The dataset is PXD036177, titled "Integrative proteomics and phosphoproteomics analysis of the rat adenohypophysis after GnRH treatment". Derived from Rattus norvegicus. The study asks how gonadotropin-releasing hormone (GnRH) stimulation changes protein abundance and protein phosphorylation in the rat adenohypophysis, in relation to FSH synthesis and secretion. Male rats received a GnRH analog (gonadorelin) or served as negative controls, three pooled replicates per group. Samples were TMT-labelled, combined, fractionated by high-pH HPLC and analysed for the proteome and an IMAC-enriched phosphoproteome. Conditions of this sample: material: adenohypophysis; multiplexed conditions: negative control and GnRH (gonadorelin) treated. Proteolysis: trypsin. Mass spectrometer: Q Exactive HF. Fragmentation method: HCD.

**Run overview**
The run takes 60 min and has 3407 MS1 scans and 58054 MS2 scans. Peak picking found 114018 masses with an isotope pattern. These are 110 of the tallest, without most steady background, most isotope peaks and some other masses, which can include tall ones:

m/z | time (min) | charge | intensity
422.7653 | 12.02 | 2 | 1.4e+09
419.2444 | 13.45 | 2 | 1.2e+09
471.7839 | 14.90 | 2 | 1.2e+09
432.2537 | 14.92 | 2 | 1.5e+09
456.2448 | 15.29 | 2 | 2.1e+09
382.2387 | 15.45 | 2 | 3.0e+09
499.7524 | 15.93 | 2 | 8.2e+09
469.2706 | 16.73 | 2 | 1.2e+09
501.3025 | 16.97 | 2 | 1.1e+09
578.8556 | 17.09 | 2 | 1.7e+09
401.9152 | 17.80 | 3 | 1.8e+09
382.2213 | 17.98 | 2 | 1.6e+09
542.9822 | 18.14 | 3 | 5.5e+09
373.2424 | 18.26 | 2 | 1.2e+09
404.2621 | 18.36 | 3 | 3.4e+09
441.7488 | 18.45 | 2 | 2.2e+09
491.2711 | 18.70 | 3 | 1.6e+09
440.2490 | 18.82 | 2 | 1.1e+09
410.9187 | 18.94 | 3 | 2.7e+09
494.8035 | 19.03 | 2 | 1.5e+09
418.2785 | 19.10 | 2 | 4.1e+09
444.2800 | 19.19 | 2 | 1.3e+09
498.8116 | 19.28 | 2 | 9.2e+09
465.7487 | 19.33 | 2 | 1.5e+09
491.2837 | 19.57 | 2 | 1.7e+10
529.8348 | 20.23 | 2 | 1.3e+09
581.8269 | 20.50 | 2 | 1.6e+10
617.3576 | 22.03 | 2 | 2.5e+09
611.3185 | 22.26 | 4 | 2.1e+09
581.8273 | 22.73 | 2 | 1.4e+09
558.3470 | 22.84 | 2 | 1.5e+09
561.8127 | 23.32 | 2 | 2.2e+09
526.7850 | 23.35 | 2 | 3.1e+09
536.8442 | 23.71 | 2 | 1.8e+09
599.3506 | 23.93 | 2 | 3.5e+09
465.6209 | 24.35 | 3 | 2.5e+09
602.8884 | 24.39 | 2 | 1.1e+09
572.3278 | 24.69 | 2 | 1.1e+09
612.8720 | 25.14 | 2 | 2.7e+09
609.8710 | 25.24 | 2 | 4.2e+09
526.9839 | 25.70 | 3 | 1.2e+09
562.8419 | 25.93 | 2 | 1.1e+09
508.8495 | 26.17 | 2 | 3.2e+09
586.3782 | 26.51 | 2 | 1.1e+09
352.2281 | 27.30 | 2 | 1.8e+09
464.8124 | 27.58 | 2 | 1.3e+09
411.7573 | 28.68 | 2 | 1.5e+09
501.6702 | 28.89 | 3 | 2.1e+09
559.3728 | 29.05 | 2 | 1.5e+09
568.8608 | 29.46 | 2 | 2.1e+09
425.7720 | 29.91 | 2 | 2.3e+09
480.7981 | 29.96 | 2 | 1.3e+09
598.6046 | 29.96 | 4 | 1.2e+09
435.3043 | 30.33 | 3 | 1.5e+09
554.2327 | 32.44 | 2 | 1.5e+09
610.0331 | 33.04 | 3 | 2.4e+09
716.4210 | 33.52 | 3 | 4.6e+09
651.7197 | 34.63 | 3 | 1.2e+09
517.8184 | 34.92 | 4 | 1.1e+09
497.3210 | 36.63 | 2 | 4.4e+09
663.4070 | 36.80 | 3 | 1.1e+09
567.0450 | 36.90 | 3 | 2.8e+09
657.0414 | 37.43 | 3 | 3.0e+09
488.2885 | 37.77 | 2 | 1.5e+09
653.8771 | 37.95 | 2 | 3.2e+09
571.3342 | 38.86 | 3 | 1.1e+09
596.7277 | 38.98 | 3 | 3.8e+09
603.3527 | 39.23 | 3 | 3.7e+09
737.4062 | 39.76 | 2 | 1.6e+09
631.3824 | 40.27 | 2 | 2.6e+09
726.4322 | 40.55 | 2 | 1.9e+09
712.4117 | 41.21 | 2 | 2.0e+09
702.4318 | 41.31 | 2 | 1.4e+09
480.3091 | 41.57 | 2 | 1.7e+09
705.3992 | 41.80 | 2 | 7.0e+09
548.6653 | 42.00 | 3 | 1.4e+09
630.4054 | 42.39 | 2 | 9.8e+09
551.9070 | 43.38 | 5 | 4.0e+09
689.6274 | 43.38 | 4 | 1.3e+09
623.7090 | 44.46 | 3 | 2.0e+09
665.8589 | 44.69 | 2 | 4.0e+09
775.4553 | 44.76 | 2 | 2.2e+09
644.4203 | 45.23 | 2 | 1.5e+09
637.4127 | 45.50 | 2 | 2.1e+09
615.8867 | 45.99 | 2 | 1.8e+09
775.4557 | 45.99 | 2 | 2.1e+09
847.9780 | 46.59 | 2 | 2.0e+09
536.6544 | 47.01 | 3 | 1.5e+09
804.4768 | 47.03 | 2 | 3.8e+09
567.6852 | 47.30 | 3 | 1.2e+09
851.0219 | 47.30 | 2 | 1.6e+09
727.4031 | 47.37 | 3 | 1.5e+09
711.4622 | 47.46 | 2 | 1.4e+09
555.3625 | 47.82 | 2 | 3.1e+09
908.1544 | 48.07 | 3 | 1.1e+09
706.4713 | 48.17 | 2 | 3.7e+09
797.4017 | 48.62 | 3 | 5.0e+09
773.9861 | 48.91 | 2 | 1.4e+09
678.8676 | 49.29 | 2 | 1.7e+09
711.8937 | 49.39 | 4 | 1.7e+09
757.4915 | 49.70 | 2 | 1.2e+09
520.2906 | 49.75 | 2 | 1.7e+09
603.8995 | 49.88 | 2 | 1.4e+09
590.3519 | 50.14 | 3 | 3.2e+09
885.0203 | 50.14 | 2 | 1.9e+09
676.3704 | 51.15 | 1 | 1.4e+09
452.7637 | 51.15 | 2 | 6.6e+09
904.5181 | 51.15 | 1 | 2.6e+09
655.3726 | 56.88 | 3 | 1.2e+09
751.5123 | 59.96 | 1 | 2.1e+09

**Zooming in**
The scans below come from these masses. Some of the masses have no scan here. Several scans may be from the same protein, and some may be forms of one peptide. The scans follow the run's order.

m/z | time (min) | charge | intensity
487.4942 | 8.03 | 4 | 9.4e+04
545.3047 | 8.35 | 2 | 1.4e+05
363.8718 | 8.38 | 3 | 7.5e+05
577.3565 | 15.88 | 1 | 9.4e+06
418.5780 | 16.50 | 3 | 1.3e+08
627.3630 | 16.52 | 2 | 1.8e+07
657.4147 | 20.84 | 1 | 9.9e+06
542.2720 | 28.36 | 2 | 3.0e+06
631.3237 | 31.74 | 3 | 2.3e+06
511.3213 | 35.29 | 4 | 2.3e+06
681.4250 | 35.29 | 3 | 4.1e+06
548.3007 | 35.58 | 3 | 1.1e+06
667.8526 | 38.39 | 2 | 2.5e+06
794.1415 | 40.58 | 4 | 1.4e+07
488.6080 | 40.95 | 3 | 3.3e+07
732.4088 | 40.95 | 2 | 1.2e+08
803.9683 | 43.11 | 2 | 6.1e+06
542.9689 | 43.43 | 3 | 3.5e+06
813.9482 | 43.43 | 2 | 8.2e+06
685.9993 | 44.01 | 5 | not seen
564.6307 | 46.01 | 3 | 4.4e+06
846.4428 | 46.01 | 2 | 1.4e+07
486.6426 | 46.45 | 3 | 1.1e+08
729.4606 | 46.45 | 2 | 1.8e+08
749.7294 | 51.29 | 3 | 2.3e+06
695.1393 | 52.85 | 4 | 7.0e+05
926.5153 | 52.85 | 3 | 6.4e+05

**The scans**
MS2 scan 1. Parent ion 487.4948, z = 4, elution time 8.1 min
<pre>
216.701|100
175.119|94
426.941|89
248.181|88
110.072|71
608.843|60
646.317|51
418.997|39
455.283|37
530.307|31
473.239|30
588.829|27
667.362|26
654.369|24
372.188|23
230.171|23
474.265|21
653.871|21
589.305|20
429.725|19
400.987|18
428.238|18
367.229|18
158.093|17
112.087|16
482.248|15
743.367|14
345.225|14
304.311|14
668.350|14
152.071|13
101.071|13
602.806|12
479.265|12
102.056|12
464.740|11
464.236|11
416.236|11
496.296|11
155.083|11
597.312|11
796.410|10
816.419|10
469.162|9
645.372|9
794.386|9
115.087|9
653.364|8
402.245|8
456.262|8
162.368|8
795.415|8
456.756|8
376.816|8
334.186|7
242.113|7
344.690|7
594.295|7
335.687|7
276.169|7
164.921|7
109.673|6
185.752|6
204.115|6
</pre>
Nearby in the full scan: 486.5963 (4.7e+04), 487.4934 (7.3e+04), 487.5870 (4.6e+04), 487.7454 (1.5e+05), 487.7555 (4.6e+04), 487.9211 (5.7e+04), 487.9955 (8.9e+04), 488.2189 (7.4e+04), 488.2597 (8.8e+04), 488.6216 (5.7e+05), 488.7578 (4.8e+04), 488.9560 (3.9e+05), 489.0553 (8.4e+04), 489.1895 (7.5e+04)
Ions assigned: 175.119 = y1, 110.072 = imm. H, 646.317 = y6, 473.239 = b7-H2O++, 372.188 = y7++, 230.171 = tag ion, 474.265 = y4, 429.725 = b6-H2O++, 367.229 = b1, 158.093 = y1-NH3, 112.087 = imm. R-NH3, 482.248 = b7++, 743.367 = y7, 345.225 = y3, 602.806 = b10++, 102.056 = imm. E, 456.262 = y4-H2O, 242.113 = internal PSG, 344.690 = b4++, 335.687 = b4-H2O++
ID: (tmt)-HPSHSTSPSGPGDEVAR
Match confidence: high, 99%
Protein: Arfaptin-2 (Arfip2, Q6AY65)

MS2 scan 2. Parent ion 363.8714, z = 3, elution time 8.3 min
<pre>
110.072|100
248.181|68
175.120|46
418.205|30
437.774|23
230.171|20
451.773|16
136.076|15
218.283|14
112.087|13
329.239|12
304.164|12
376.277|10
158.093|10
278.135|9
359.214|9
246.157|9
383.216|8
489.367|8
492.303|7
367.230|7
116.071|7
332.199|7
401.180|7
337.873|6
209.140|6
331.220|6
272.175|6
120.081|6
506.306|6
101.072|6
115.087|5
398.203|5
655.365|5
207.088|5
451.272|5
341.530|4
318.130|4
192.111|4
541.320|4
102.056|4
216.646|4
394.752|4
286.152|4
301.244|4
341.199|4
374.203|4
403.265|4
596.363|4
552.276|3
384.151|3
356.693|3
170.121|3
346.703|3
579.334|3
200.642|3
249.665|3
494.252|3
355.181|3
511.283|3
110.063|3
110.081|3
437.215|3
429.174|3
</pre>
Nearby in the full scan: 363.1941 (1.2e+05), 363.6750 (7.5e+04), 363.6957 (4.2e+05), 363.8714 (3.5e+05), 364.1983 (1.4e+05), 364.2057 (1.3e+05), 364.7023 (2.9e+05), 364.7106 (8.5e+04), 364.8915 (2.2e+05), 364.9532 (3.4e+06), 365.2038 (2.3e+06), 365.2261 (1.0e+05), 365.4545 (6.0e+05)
Ions assigned: 110.072 = imm. H, 175.120 = y1, 230.171 = tag ion, 136.076 = imm. Y, 112.087 = imm. R-NH3, 329.239 = b1, 158.093 = y1-NH3, 246.157 = y2, 383.216 = y3, 492.303 = b2, 101.072 = imm. Q, 192.111 = y3++, 301.244 = a1, 579.334 = b3, 494.252 = y4-NH3
ID: (tmt)-VYSQHAR
Match confidence: high, 99%
Protein: Nonsense-mediated mRNA decay factor SMG8 (Smg8, D3ZQ80)

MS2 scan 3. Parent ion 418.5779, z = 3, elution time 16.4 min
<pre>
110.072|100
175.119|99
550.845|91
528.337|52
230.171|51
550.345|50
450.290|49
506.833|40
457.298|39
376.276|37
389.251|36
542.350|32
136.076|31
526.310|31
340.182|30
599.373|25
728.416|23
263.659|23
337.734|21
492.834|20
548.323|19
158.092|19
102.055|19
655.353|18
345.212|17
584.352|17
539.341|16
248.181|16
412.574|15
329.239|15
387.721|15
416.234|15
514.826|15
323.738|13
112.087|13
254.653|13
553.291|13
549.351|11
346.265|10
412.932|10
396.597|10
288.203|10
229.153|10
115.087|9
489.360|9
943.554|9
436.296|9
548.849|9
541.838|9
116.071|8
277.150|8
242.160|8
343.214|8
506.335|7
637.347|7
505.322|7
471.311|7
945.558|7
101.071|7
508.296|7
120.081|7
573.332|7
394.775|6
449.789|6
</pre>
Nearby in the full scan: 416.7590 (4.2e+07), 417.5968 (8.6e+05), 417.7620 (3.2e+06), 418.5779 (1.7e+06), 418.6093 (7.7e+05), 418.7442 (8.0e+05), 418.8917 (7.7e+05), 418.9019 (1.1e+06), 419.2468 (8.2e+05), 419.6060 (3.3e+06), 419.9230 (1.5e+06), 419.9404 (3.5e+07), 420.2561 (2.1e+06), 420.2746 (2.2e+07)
Ions assigned: 110.072 = imm. H, 175.119 = y1, 528.337 = b3, 230.171 = tag ion, 457.298 = b2, 389.251 = y3, 526.310 = y4, 599.373 = b4, 728.416 = b5, 263.659 = y4++, 158.092 = y1-NH3, 102.055 = imm. E, 655.353 = y5, 412.574 = precursor-H2O+++, 329.239 = b1, 112.087 = imm. R-NH3, 254.653 = y4-H2O++, 288.203 = y2, 637.347 = y5-H2O, 101.071 = imm. Q, 508.296 = y4-H2O
ID: (tmt)-VQAAEHTLR
Match confidence: high, 99%
Protein: Ubiquitin-like modifier-activating enzyme 5 (Uba5, Q5M7A4)

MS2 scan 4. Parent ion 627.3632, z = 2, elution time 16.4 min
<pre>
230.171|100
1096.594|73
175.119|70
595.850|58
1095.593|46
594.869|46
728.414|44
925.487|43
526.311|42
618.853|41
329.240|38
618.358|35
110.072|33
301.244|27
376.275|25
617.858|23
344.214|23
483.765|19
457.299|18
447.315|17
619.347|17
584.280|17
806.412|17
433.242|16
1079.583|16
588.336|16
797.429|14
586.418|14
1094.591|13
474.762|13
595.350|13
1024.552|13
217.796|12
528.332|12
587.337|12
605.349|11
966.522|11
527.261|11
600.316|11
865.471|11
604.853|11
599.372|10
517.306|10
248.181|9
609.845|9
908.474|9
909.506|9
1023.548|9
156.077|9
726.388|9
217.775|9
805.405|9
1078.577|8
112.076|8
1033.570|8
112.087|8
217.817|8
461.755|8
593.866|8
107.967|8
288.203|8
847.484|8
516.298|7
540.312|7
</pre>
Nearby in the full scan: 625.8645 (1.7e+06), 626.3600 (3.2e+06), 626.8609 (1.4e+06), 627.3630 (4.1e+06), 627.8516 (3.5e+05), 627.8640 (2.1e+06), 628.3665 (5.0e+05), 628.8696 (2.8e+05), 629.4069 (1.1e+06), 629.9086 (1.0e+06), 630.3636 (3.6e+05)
Same neutral mass as scan 3, in a different charge state and at about the same time. Recurring here: scan 3's b1, b2, b3, b4, b5, y1, y2 and y4.
Ions assigned: 230.171 = tag ion, 175.119 = y1, 728.414 = b5, 925.487 = y8, 526.311 = y4, 618.853 = precursor-NH3++, 329.240 = b1, 618.358 = precursor-H2O++, 110.072 = imm. H, 301.244 = a1, 483.765 = b7++, 457.299 = b2, 433.242 = b6++, 797.429 = y7, 474.762 = b7-H2O++, 528.332 = b3, 966.522 = b7, 865.471 = b6, 599.372 = b4, 726.388 = y6, 112.087 = imm. R-NH3, 288.203 = y2, 540.312 = b8++
ID: (tmt)-VQAAEHTLR
Match confidence: high, 99%
Protein: Ubiquitin-like modifier-activating enzyme 5 (Uba5, Q5M7A4)

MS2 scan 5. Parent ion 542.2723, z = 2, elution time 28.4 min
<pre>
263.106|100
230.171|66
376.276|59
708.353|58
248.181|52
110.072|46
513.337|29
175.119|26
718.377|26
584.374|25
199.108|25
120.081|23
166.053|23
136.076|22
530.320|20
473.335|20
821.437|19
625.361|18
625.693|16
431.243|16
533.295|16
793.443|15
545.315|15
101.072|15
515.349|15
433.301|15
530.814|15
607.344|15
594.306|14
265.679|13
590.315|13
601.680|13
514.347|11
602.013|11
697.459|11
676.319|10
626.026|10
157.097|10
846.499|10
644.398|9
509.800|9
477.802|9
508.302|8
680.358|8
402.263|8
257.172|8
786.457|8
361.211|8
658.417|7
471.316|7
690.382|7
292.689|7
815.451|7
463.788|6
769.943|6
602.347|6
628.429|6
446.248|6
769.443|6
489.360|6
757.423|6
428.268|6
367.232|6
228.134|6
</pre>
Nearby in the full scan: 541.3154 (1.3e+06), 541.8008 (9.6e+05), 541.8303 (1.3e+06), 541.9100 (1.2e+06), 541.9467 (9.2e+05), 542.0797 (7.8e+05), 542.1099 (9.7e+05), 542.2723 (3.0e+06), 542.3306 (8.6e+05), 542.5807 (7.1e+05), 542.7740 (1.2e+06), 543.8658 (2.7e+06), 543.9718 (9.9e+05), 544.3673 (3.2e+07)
Ions assigned: 263.106 = y2, 230.171 = tag ion, 708.353 = b4, 199.108 = y2-CH4SO, 166.053 = y1, 136.076 = imm. Y, 821.437 = b5, 431.243 = b2, 793.443 = a5, 594.306 = b3, 680.358 = a4
ID: (tmt)-SNYNLPM(ox)
Match confidence: high, 98%
Protein: Large ribosomal subunit protein uL4 (Rpl4, P50878)

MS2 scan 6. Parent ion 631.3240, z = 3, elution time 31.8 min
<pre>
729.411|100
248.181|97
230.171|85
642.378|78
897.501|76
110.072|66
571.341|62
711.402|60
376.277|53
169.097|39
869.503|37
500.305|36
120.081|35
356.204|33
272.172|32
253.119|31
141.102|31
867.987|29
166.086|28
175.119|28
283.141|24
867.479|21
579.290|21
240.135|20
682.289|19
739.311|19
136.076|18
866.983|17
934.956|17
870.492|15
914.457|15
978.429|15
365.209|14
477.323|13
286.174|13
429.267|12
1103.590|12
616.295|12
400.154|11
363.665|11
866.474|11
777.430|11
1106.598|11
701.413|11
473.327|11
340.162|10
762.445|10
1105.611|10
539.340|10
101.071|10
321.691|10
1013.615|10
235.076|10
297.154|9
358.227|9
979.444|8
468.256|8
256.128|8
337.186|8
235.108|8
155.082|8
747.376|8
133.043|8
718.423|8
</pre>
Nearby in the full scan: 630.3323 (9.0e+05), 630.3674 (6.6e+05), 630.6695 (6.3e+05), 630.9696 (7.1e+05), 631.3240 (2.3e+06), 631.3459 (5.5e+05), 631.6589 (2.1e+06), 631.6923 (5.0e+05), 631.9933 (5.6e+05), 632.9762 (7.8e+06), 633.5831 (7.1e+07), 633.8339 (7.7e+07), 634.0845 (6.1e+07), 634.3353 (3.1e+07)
Ions assigned: -
ID: unknown

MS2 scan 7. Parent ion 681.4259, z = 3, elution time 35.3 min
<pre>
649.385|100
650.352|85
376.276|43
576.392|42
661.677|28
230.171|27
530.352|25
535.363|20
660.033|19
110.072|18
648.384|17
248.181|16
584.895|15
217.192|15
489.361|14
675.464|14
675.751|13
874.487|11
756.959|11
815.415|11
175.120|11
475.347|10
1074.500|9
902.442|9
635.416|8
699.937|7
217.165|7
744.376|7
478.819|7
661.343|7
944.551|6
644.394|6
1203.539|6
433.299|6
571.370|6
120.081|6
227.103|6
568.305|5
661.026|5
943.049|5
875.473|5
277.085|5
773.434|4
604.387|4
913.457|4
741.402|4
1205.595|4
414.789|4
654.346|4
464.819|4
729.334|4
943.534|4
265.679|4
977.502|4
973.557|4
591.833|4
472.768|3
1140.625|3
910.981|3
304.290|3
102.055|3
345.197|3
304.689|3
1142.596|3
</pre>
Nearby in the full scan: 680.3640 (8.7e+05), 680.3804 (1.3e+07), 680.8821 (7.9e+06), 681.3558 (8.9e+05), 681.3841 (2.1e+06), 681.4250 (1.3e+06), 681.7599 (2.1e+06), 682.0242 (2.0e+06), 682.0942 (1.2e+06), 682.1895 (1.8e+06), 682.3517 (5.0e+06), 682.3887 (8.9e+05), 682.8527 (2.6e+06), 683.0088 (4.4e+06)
Ions assigned: 376.276 = y1, 576.392 = b6-NH3++, 230.171 = tag ion, 530.352 = y3, 535.363 = b5++, 584.895 = b6++, 675.751 = precursor-NH3+++, 874.487 = y6, 756.959 = b9++, 635.416 = b7++, 699.937 = b8++, 478.819 = b4++, 644.394 = y4, 433.299 = y2, 773.434 = y5, 414.789 = b3++, 265.679 = y3++, 973.557 = y7, 102.055 = imm. E
ID: (tmt)-K(tmt)LQQLVTENPGK(tmt)
Match confidence: high, 99%
Protein: Nucleotidyltransferase MB21D2 (Mb21d2, D4ACS3)

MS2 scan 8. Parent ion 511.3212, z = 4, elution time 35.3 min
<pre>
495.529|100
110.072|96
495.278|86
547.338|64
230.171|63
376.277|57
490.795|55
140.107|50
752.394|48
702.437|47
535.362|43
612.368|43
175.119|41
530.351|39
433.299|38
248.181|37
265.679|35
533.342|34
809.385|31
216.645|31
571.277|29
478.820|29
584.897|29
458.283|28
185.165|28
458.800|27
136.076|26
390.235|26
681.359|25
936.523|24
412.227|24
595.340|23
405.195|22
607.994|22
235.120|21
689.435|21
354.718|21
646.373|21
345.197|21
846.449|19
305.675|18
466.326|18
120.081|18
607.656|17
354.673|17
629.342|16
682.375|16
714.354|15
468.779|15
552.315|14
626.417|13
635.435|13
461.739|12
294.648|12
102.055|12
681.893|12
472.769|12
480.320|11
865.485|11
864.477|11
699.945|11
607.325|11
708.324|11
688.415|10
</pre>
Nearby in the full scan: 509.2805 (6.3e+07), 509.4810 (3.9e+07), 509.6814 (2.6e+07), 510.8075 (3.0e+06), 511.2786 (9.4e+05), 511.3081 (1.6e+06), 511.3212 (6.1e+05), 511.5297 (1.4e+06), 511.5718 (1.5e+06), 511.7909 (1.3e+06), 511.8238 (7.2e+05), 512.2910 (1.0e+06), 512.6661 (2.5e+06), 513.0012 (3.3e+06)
Same neutral mass as scan 7, in a different charge state and at about the same time. Recurring here: that scan's b4++, b5++, b6++, b8++, y1, y2, y3 and y3++.
Ions assigned: 230.171 = tag ion, 376.277 = y1, 535.362 = b5++, 530.351 = y3, 433.299 = y2, 265.679 = y3++, 478.820 = b4++, 584.897 = b6++, 626.417 = b7-H2O++, 102.055 = imm. E, 699.945 = b8++
ID: (tmt)-K(tmt)LQQLVTENPGK(tmt)
Match confidence: high, 99%
Protein: Nucleotidyltransferase MB21D2 (Mb21d2, D4ACS3)

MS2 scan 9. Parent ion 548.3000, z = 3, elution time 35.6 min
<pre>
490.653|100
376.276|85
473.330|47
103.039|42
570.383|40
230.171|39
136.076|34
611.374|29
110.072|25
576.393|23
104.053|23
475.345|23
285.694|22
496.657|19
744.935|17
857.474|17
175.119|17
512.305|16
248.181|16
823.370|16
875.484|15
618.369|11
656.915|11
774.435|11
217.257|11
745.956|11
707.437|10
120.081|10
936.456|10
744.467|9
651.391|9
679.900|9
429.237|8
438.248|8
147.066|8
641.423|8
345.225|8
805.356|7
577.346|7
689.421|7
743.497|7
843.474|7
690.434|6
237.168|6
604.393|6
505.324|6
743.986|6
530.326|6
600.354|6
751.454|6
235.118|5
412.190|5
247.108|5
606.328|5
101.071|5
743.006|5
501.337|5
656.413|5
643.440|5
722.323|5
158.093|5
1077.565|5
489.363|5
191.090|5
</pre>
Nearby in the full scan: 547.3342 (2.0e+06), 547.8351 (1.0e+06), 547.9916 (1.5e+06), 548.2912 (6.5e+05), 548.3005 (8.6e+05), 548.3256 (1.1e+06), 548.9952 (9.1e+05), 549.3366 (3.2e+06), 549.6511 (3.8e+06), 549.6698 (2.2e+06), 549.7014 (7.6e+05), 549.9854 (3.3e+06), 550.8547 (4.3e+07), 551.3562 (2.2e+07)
Ions assigned: 376.276 = y1, 230.171 = tag ion, 576.393 = y3, 104.053 = imm. M, 475.345 = y2, 823.370 = b5, 707.437 = y4, 936.456 = b6, 805.356 = b5-H2O, 689.421 = y4-H2O, 722.323 = b4
ID: (tmt)-TM(ox)EDTLMTVK(tmt)
Match confidence: high, 99%
Protein: Arfaptin-2 (Arfip2, Q6AY65)

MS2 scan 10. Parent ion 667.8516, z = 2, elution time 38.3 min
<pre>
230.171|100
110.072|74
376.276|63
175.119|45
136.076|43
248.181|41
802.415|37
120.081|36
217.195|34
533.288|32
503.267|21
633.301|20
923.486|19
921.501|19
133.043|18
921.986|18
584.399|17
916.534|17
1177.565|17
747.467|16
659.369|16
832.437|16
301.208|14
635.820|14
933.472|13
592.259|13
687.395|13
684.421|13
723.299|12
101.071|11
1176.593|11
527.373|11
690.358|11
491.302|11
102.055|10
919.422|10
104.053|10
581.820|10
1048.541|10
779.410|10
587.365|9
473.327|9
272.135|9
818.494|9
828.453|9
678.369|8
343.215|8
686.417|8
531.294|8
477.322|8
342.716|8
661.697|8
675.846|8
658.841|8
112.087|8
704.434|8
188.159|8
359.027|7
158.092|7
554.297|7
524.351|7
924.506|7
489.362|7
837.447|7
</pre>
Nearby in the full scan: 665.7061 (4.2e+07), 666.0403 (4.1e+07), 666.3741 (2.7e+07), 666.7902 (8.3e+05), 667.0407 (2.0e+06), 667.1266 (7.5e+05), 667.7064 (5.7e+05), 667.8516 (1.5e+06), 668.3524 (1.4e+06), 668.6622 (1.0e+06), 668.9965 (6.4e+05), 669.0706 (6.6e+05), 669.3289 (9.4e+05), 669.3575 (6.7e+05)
Ions assigned: 230.171 = tag ion, 175.119 = y1, 802.415 = b6, 533.288 = y4, 503.267 = b3, 832.437 = y7, 301.208 = b1, 687.395 = b5, 104.053 = imm. M, 272.135 = y2-NH3, 658.841 = precursor-H2O++, 112.087 = imm. R-NH3, 158.092 = y1-NH3
ID: (tmt)-ASDLADMINR
Match confidence: high, 99%
Protein: DNA ligase (Lig3, A6HHE1)

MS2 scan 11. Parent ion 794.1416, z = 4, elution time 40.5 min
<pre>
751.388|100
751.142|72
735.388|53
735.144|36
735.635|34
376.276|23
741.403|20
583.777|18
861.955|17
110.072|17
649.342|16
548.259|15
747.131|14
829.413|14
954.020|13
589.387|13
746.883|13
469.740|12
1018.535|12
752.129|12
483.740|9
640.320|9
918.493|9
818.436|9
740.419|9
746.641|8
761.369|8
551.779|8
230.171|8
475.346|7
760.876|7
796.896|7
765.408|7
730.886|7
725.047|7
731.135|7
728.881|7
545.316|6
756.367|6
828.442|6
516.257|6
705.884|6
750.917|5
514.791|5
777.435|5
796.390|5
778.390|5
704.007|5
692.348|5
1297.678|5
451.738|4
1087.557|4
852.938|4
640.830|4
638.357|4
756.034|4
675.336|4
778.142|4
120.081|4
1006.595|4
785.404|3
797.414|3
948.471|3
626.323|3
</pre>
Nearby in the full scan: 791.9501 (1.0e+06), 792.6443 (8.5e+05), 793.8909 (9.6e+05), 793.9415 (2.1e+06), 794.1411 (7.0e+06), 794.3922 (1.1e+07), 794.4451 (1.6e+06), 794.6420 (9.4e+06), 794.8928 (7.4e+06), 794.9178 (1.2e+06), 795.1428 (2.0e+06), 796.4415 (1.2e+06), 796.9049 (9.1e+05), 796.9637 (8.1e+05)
Ions assigned: -
ID: unidentified

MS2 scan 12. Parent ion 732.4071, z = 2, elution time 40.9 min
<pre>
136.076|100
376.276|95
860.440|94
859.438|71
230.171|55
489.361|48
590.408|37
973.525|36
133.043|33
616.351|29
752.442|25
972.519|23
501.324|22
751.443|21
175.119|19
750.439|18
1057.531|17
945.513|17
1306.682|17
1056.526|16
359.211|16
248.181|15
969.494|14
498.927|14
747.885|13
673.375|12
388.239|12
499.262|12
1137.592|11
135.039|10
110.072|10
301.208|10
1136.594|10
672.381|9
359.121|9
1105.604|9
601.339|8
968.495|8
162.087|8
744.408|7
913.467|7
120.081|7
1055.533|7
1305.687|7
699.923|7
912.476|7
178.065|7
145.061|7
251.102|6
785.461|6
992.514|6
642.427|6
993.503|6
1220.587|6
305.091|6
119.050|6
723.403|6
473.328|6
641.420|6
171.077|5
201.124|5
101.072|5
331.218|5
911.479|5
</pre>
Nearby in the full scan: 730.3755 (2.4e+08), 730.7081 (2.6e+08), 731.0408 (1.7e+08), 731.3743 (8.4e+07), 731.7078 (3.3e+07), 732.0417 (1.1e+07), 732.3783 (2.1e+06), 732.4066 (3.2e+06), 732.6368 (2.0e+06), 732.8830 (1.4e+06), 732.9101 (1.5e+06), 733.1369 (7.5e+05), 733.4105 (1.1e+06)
Ions assigned: 230.171 = tag ion, 175.119 = y1, 359.211 = b1, 672.381 = b4, 1105.604 = y10, 601.339 = b3, 120.081 = imm. F, 785.461 = b5, 992.514 = y9, 723.403 = precursor-H2O++, 101.072 = imm. Q, 331.218 = a1
ID: (tmt)-EIEAITQAGFR
Match confidence: fairly high, 90%
Protein: Beta-hexosaminidase subunit alpha (Hexa, Q641X3)

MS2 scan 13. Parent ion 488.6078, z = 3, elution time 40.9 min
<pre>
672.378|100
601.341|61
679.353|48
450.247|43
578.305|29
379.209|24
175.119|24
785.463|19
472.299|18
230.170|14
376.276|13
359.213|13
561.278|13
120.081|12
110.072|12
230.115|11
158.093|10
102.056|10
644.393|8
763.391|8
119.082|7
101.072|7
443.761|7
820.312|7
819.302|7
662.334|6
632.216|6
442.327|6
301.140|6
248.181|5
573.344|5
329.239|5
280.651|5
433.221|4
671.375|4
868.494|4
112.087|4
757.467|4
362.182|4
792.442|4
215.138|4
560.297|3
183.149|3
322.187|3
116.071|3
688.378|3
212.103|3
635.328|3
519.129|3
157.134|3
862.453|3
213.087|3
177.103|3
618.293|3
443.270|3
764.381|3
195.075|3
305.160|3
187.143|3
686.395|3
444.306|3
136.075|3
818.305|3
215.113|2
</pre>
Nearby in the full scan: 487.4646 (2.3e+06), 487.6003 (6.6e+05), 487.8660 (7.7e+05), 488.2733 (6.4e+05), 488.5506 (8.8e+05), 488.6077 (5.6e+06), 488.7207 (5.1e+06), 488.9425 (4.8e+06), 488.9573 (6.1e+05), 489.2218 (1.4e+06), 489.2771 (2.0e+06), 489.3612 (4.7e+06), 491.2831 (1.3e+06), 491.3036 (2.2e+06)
Same neutral mass as scan 12, at another charge and at about the same time. Recurring here: scan 12's b1, b3, b4, b5 and y1.
Ions assigned: 672.378 = b4, 601.341 = b3, 679.353 = y6, 450.247 = y4, 578.305 = y5, 379.209 = y3, 175.119 = y1, 785.463 = b5, 472.299 = b2, 230.170 = tag ion, 359.213 = b1, 561.278 = y5-NH3, 120.081 = imm. F, 230.115 = internal TQ, 158.093 = y1-NH3, 102.056 = imm. E, 101.072 = imm. Q, 573.344 = a3, 433.221 = y4-NH3, 868.494 = b6-H2O, 112.087 = imm. R-NH3, 757.467 = a5, 362.182 = y3-NH3, 792.442 = y7, 215.138 = internal IT, 322.187 = y2, 212.103 = internal TQ-H2O, 305.160 = y2-NH3, 187.143 = internal IT-CO, 444.306 = a2
ID: (tmt)-EIEAITQAGFR
Match confidence: high, 99%
Protein: Beta-hexosaminidase subunit alpha (Hexa, Q641X3)

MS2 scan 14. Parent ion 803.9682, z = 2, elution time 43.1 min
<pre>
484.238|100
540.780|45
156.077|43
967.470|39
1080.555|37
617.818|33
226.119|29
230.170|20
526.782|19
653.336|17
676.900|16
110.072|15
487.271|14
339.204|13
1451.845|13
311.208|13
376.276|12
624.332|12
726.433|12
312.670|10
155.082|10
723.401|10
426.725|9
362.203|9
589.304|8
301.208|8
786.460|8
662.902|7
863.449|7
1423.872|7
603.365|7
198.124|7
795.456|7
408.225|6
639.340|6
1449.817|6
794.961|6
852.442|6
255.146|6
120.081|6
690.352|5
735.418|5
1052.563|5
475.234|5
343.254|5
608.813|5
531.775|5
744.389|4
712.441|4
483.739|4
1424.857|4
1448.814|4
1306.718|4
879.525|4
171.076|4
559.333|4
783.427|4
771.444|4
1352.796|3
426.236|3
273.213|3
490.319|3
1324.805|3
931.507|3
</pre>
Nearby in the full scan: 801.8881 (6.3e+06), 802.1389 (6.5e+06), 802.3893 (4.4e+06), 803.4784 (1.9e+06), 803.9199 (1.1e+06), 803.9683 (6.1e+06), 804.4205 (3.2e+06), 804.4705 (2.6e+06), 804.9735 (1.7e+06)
Ions assigned: 156.077 = y1, 230.170 = tag ion, 676.900 = b10++, 110.072 = imm. H, 726.433 = b11++, 301.208 = b1, 603.365 = b9++, 795.456 = precursor-NH3++, 794.961 = precursor-H2O++, 255.146 = y2, 120.081 = imm. F, 1306.718 = y11, 879.525 = b6, 1352.796 = b10, 273.213 = a1
ID: (tmt)-APIRPDIVNFVH
Match confidence: low, 45%
Other possibilities: another sequence or form (low, 55%)
Protein: Large ribosomal subunit protein uL4 (Rpl4, P50878), if the peptide is right

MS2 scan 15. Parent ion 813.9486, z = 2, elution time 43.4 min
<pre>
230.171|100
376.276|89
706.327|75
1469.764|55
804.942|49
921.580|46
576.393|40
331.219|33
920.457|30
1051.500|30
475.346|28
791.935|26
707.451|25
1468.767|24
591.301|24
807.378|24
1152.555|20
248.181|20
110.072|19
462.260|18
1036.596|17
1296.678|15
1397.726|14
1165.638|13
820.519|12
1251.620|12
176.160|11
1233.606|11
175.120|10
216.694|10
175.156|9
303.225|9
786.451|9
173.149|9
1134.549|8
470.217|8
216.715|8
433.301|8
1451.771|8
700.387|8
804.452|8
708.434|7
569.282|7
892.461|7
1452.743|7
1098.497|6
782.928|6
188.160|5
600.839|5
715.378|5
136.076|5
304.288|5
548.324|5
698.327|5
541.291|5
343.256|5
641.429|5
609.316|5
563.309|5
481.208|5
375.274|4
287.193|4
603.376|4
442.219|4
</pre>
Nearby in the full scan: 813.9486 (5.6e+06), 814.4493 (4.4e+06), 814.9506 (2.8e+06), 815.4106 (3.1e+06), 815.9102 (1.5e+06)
Against scan 9, the neutral mass is about 16.00 Da lighter. The peaks in common include scan 9's y1, y2 and y3. Moved by the same mass: that scan's b4 to 706.327, b5 to 807.378, b6 to 920.457.
Ions assigned: 230.171 = tag ion, 376.276 = y1, 706.327 = b4, 804.942 = precursor-H2O++, 576.393 = y3, 331.219 = b1, 920.457 = b6, 1051.500 = b7, 475.346 = y2, 591.301 = b3, 807.378 = b5, 1152.555 = b8, 462.260 = b2, 1036.596 = y7, 1296.678 = y9, 1165.638 = y8, 820.519 = y5, 1251.620 = b9, 1233.606 = b9-H2O, 303.225 = a1, 1134.549 = b8-H2O, 563.309 = a3
ID: (tmt)-TMEDTLMTVK(tmt)
Match confidence: high, 99%
Protein: Arfaptin-2 (Arfip2, Q6AY65)

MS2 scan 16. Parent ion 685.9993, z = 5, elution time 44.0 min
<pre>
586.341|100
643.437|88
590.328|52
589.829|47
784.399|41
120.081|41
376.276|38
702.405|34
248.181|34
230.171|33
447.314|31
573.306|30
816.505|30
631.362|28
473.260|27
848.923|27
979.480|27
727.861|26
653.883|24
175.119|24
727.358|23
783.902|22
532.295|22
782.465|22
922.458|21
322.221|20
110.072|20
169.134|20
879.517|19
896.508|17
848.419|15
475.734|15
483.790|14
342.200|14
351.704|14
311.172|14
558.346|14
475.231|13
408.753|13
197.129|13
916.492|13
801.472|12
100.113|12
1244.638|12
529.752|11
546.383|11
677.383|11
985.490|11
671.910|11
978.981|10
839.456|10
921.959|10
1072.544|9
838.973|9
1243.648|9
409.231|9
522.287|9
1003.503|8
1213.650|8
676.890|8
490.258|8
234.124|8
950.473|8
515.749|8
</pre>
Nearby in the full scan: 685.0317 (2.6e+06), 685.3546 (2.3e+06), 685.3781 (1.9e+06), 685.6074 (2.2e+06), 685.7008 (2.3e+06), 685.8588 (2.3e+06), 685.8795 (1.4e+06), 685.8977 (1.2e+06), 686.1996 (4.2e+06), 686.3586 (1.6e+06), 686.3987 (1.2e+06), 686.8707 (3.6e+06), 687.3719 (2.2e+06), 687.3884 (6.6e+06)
Ions assigned: 643.437 = y4, 376.276 = y1, 702.405 = b5, 230.171 = tag ion, 447.314 = y2, 631.362 = b4, 532.295 = b3, 322.221 = y4++, 879.517 = b14++, 916.492 = b7, 801.472 = b6, 546.383 = y3, 677.383 = y11-H2O++
ID: (tmt)-STNVAVDSGGGLLK(tmt)PTVASQNQSLPVAK(tmt)
Match confidence: fairly high, 90%
Protein: Phosphatidylinositol-binding clathrin assembly protein (Picalm, O55012)

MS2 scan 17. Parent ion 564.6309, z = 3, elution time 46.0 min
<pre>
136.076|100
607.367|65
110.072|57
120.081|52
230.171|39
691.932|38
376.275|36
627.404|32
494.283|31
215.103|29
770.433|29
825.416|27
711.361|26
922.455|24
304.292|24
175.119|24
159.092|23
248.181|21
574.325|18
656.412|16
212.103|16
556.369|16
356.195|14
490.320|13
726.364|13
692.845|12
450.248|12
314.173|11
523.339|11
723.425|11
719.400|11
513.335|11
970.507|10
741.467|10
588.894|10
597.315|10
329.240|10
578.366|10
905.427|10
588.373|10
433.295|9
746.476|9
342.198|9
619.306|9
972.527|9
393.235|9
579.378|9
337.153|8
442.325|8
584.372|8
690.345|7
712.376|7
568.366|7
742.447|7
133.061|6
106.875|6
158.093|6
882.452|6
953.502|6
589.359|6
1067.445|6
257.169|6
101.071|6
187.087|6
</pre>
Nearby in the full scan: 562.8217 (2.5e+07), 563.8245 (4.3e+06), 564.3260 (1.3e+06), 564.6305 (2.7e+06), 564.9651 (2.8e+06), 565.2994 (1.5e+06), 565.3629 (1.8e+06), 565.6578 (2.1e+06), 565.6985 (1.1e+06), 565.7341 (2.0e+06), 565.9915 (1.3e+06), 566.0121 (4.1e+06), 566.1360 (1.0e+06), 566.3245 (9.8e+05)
Ions assigned: 136.076 = imm. Y, 607.367 = b3, 120.081 = imm. F, 230.171 = tag ion, 494.283 = b2, 770.433 = b4, 711.361 = y5, 922.455 = y7, 175.119 = y1, 450.248 = y3, 597.315 = y4, 905.427 = y7-NH3, 393.235 = b1, 579.378 = a3, 158.093 = y1-NH3, 589.359 = b3-H2O, 101.071 = imm. Q
ID: (tmt)-YTLYPNNFQFR
Match confidence: high, 99%
Protein: Beta-hexosaminidase subunit alpha (Hexa, Q641X3)

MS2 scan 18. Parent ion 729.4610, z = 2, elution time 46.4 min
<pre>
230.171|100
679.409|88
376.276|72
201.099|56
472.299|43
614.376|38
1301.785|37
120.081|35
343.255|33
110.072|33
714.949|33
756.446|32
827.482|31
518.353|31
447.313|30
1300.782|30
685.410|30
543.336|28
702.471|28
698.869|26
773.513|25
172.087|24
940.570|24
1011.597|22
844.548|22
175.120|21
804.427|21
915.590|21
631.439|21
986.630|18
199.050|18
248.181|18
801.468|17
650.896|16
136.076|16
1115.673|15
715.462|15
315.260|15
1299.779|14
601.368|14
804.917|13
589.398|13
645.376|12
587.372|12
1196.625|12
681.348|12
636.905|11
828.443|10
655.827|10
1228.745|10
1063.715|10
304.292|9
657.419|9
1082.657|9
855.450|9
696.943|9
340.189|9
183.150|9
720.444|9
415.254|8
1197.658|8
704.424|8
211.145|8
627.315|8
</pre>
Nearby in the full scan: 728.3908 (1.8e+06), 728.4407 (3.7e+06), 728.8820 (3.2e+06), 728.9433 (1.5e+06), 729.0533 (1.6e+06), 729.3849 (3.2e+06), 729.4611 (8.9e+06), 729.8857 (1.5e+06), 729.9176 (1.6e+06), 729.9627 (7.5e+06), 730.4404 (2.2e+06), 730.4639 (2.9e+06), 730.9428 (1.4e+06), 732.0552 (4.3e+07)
Ions assigned: 230.171 = tag ion, 376.276 = y1, 472.299 = b2, 614.376 = b4, 343.255 = b1, 756.446 = b6, 827.482 = b7, 518.353 = y3, 447.313 = y2, 685.410 = b5, 543.336 = b3, 702.471 = y5, 773.513 = y6, 940.570 = b8, 1011.597 = b9, 844.548 = y7, 915.590 = y8, 631.439 = y4, 986.630 = y9, 1115.673 = y10, 315.260 = a1, 657.419 = a5, 1082.657 = b10, 720.444 = precursor-H2O++
ID: (tmt)-LEAAAAALAAK(tmt)
Match confidence: high, 99%
Protein: Large ribosomal subunit protein uL4 (Rpl4, P50878)

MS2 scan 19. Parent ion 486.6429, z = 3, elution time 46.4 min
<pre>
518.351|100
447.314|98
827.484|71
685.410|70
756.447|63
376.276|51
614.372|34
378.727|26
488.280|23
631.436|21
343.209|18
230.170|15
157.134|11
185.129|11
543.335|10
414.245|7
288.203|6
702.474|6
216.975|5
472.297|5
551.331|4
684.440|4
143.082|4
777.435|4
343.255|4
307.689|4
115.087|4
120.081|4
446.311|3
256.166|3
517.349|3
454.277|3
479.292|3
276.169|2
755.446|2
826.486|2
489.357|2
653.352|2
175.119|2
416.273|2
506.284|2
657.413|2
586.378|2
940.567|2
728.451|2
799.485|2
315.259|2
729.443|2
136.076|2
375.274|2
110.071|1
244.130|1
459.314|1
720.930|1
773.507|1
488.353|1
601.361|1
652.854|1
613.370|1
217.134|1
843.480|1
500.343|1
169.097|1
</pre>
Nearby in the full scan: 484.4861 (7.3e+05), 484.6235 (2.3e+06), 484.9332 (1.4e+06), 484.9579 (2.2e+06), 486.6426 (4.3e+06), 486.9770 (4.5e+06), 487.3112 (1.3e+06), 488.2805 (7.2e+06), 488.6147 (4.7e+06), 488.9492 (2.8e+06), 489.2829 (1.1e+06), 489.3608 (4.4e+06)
Same neutral mass as scan 18, in a different charge state and at about the same time. Recurring here: that scan's b7, b8, y1, y2, y3, y4, y5 and y6.
Ions assigned: 518.351 = y3, 447.314 = y2, 827.484 = b7, 685.410 = b5, 756.447 = b6, 376.276 = y1, 614.372 = b4, 631.436 = y4, 230.170 = tag ion, 157.134 = internal AL-CO, 185.129 = internal AL, 543.335 = b3, 702.474 = y5, 472.297 = b2, 143.082 = internal AA, 343.255 = b1, 115.087 = internal AA-CO, 256.166 = internal AAL, 657.413 = a5, 586.378 = a4, 940.567 = b8, 728.451 = a6, 799.485 = a7, 315.259 = a1, 773.507 = y6, 500.343 = y3-H2O
ID: (tmt)-LEAAAAALAAK(tmt)
Match confidence: high, 99%
Protein: Large ribosomal subunit protein uL4 (Rpl4, P50878)

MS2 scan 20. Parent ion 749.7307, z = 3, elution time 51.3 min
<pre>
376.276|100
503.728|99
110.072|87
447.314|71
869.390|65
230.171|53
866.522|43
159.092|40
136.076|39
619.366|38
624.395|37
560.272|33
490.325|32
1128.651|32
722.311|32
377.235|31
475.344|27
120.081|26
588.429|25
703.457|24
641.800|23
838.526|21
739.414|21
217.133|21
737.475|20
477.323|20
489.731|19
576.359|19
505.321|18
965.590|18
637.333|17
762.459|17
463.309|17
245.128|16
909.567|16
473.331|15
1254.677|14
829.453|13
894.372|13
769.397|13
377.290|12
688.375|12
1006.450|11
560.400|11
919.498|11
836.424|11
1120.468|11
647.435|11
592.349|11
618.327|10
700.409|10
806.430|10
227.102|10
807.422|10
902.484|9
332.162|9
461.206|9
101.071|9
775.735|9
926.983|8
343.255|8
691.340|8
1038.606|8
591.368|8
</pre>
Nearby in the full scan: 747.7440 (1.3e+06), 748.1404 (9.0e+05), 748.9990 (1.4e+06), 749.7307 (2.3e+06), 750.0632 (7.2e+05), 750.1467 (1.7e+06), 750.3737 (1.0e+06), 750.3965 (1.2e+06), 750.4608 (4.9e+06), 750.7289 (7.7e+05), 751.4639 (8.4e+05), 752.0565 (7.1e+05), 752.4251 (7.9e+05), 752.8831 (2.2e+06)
Ions assigned: 376.276 = y1, 503.728 = b6++, 110.072 = imm. H, 869.390 = b5, 230.171 = tag ion, 866.522 = y5, 136.076 = imm. Y, 560.272 = b7++, 1128.651 = y7, 377.235 = b1, 475.344 = y2, 120.081 = imm. F, 588.429 = y3, 703.457 = y4, 641.800 = b8++, 965.590 = y6, 1006.450 = b6, 691.340 = b9++
ID: (tmt)-FDDDFHIYVYDLVK(tmt)
Match confidence: high, 99%
Protein: Spindlin-1 (Spin1, Q4V8J7)

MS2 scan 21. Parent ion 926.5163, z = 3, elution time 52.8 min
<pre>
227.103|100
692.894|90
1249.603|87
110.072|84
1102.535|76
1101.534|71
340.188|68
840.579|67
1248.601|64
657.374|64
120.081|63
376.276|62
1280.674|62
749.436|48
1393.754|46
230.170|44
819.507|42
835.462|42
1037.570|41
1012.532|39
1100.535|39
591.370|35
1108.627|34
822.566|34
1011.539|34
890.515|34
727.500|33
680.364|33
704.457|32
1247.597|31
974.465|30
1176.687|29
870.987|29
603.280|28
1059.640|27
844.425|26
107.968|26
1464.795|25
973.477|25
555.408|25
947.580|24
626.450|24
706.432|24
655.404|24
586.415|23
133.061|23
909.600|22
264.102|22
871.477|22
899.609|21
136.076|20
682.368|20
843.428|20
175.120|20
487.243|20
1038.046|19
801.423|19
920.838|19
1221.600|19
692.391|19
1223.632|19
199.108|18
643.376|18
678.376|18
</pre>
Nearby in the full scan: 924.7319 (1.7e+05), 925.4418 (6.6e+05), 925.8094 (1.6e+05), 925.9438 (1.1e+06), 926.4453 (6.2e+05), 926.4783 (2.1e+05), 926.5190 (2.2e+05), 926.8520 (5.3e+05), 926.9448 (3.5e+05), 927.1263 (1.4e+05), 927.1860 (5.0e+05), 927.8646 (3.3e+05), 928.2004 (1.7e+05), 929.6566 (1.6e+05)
Ions assigned: 692.894 = b10++, 110.072 = imm. H, 657.374 = b9++, 120.081 = imm. F, 376.276 = y1, 1280.674 = y10, 749.436 = b11++, 1393.754 = y11, 230.170 = tag ion, 819.507 = b5, 835.462 = b13++, 1037.570 = y7, 591.370 = y3, 1108.627 = y8, 890.515 = y6, 704.457 = y4, 1176.687 = b8, 870.987 = b14++, 1464.795 = y12, 947.580 = b6, 706.432 = b4, 136.076 = imm. Y, 801.423 = y13++, 920.838 = precursor-NH3+++, 1223.632 = y9
ID: (tmt)-LYSLLQTQHALGDAFADLSQK(tmt)
Match confidence: high, 99%
Protein: Arfaptin-2 (Arfip2, Q6AY65)

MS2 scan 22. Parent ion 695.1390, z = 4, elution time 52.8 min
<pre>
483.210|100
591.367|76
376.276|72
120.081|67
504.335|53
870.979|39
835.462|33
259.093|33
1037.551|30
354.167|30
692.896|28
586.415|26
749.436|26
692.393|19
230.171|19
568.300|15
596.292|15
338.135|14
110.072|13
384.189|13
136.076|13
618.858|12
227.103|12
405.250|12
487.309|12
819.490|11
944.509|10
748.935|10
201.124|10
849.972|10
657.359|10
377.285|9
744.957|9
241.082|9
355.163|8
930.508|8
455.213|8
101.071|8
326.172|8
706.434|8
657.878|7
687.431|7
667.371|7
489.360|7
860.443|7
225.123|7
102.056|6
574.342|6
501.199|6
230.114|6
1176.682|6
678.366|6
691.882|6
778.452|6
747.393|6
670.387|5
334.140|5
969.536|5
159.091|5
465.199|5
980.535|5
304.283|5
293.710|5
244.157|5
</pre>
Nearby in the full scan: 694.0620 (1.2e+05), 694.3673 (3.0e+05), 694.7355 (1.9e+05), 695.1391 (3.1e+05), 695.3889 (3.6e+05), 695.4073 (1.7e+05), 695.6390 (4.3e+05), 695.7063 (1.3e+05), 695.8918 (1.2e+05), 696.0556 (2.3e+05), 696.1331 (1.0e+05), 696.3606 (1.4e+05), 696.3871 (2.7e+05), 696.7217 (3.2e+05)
Same neutral mass as scan 21, in a different charge state and at about the same time. Shared peaks include scan 21's b4, b8, b10++, b11++, b13++, b14++, y1 and y3.
Ions assigned: 591.367 = y3, 376.276 = y1, 120.081 = imm. F, 504.335 = y2, 870.979 = b14++, 835.462 = b13++, 1037.551 = b17++, 692.896 = b10++, 749.436 = b11++, 230.171 = tag ion, 110.072 = imm. H, 136.076 = imm. Y, 487.309 = y2-NH3, 944.509 = b15++, 201.124 = internal SL, 101.071 = imm. Q, 706.434 = b4, 687.431 = y4-NH3, 574.342 = y3-NH3, 230.114 = internal QT, 1176.682 = b8, 334.140 = internal DAF, 244.157 = y2-NH3++
ID: (tmt)-LYSLLQTQHALGDAFADLSQK(tmt)
Match confidence: high, 99%
Protein: Arfaptin-2 (Arfip2, Q6AY65)

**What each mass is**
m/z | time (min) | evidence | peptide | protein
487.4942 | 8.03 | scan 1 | (tmt)-HPSHSTSPSGPGDEVAR | Arfip2
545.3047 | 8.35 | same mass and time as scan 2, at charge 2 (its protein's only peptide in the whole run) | (tmt)-VYSQHAR | Smg8 (rests on one peptide)
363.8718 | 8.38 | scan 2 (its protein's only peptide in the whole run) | (tmt)-VYSQHAR | Smg8 (rests on one peptide)
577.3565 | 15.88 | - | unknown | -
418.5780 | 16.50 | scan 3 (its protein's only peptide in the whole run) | (tmt)-VQAAEHTLR | Uba5 (rests on one peptide)
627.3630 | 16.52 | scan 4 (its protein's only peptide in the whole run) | (tmt)-VQAAEHTLR | Uba5 (rests on one peptide)
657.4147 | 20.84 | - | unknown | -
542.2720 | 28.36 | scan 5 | (tmt)-SNYNLPM(ox) | Rpl4
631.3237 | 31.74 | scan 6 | unknown | -
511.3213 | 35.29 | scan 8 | (tmt)-K(tmt)LQQLVTENPGK(tmt) | Mb21d2
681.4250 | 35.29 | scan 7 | (tmt)-K(tmt)LQQLVTENPGK(tmt) | Mb21d2
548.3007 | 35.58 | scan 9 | (tmt)-TM(ox)EDTLMTVK(tmt) | Arfip2
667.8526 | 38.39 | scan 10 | (tmt)-ASDLADMINR | Lig3
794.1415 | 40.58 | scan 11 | unknown | -
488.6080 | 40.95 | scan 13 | (tmt)-EIEAITQAGFR | Hexa
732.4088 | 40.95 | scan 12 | (tmt)-EIEAITQAGFR | Hexa
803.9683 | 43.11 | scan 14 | (tmt)-APIRPDIVNFVH (only a guess) | Rpl4, if the peptide is right
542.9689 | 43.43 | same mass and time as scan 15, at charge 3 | (tmt)-TMEDTLMTVK(tmt) | Arfip2
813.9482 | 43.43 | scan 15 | (tmt)-TMEDTLMTVK(tmt) | Arfip2
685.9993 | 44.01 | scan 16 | (tmt)-STNVAVDSGGGLLK(tmt)PTVASQNQSLPVAK(tmt) | Picalm
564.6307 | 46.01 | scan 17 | (tmt)-YTLYPNNFQFR | Hexa
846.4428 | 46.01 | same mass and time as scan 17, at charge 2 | (tmt)-YTLYPNNFQFR | Hexa
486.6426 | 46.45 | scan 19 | (tmt)-LEAAAAALAAK(tmt) | Rpl4
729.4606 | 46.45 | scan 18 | (tmt)-LEAAAAALAAK(tmt) | Rpl4
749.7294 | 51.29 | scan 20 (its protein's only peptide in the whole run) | (tmt)-FDDDFHIYVYDLVK(tmt) | Spin1 (rests on one peptide)
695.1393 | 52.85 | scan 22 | (tmt)-LYSLLQTQHALGDAFADLSQK(tmt) | Arfip2
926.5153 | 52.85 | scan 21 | (tmt)-LYSLLQTQHALGDAFADLSQK(tmt) | Arfip2

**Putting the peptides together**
- Scans 1, 9, 15, 21 and 22: 3 peptides of Arfaptin-2 (Arfip2, Q6AY65). These scans cover residues 70-86, 154-174 and 217-226 of its 341 residues.
- Scans 5, 18 and 19: 2 peptides of Large ribosomal subunit protein uL4 (Rpl4, P50878). These scans cover residues 275-281 and 354-364 of its 421 residues. Scan 14 may belong here too.
- Scans 12, 13 and 17: 2 peptides of Beta-hexosaminidase subunit alpha (Hexa, Q641X3). These scans cover residues 37-47 and 402-412 of its 528 residues.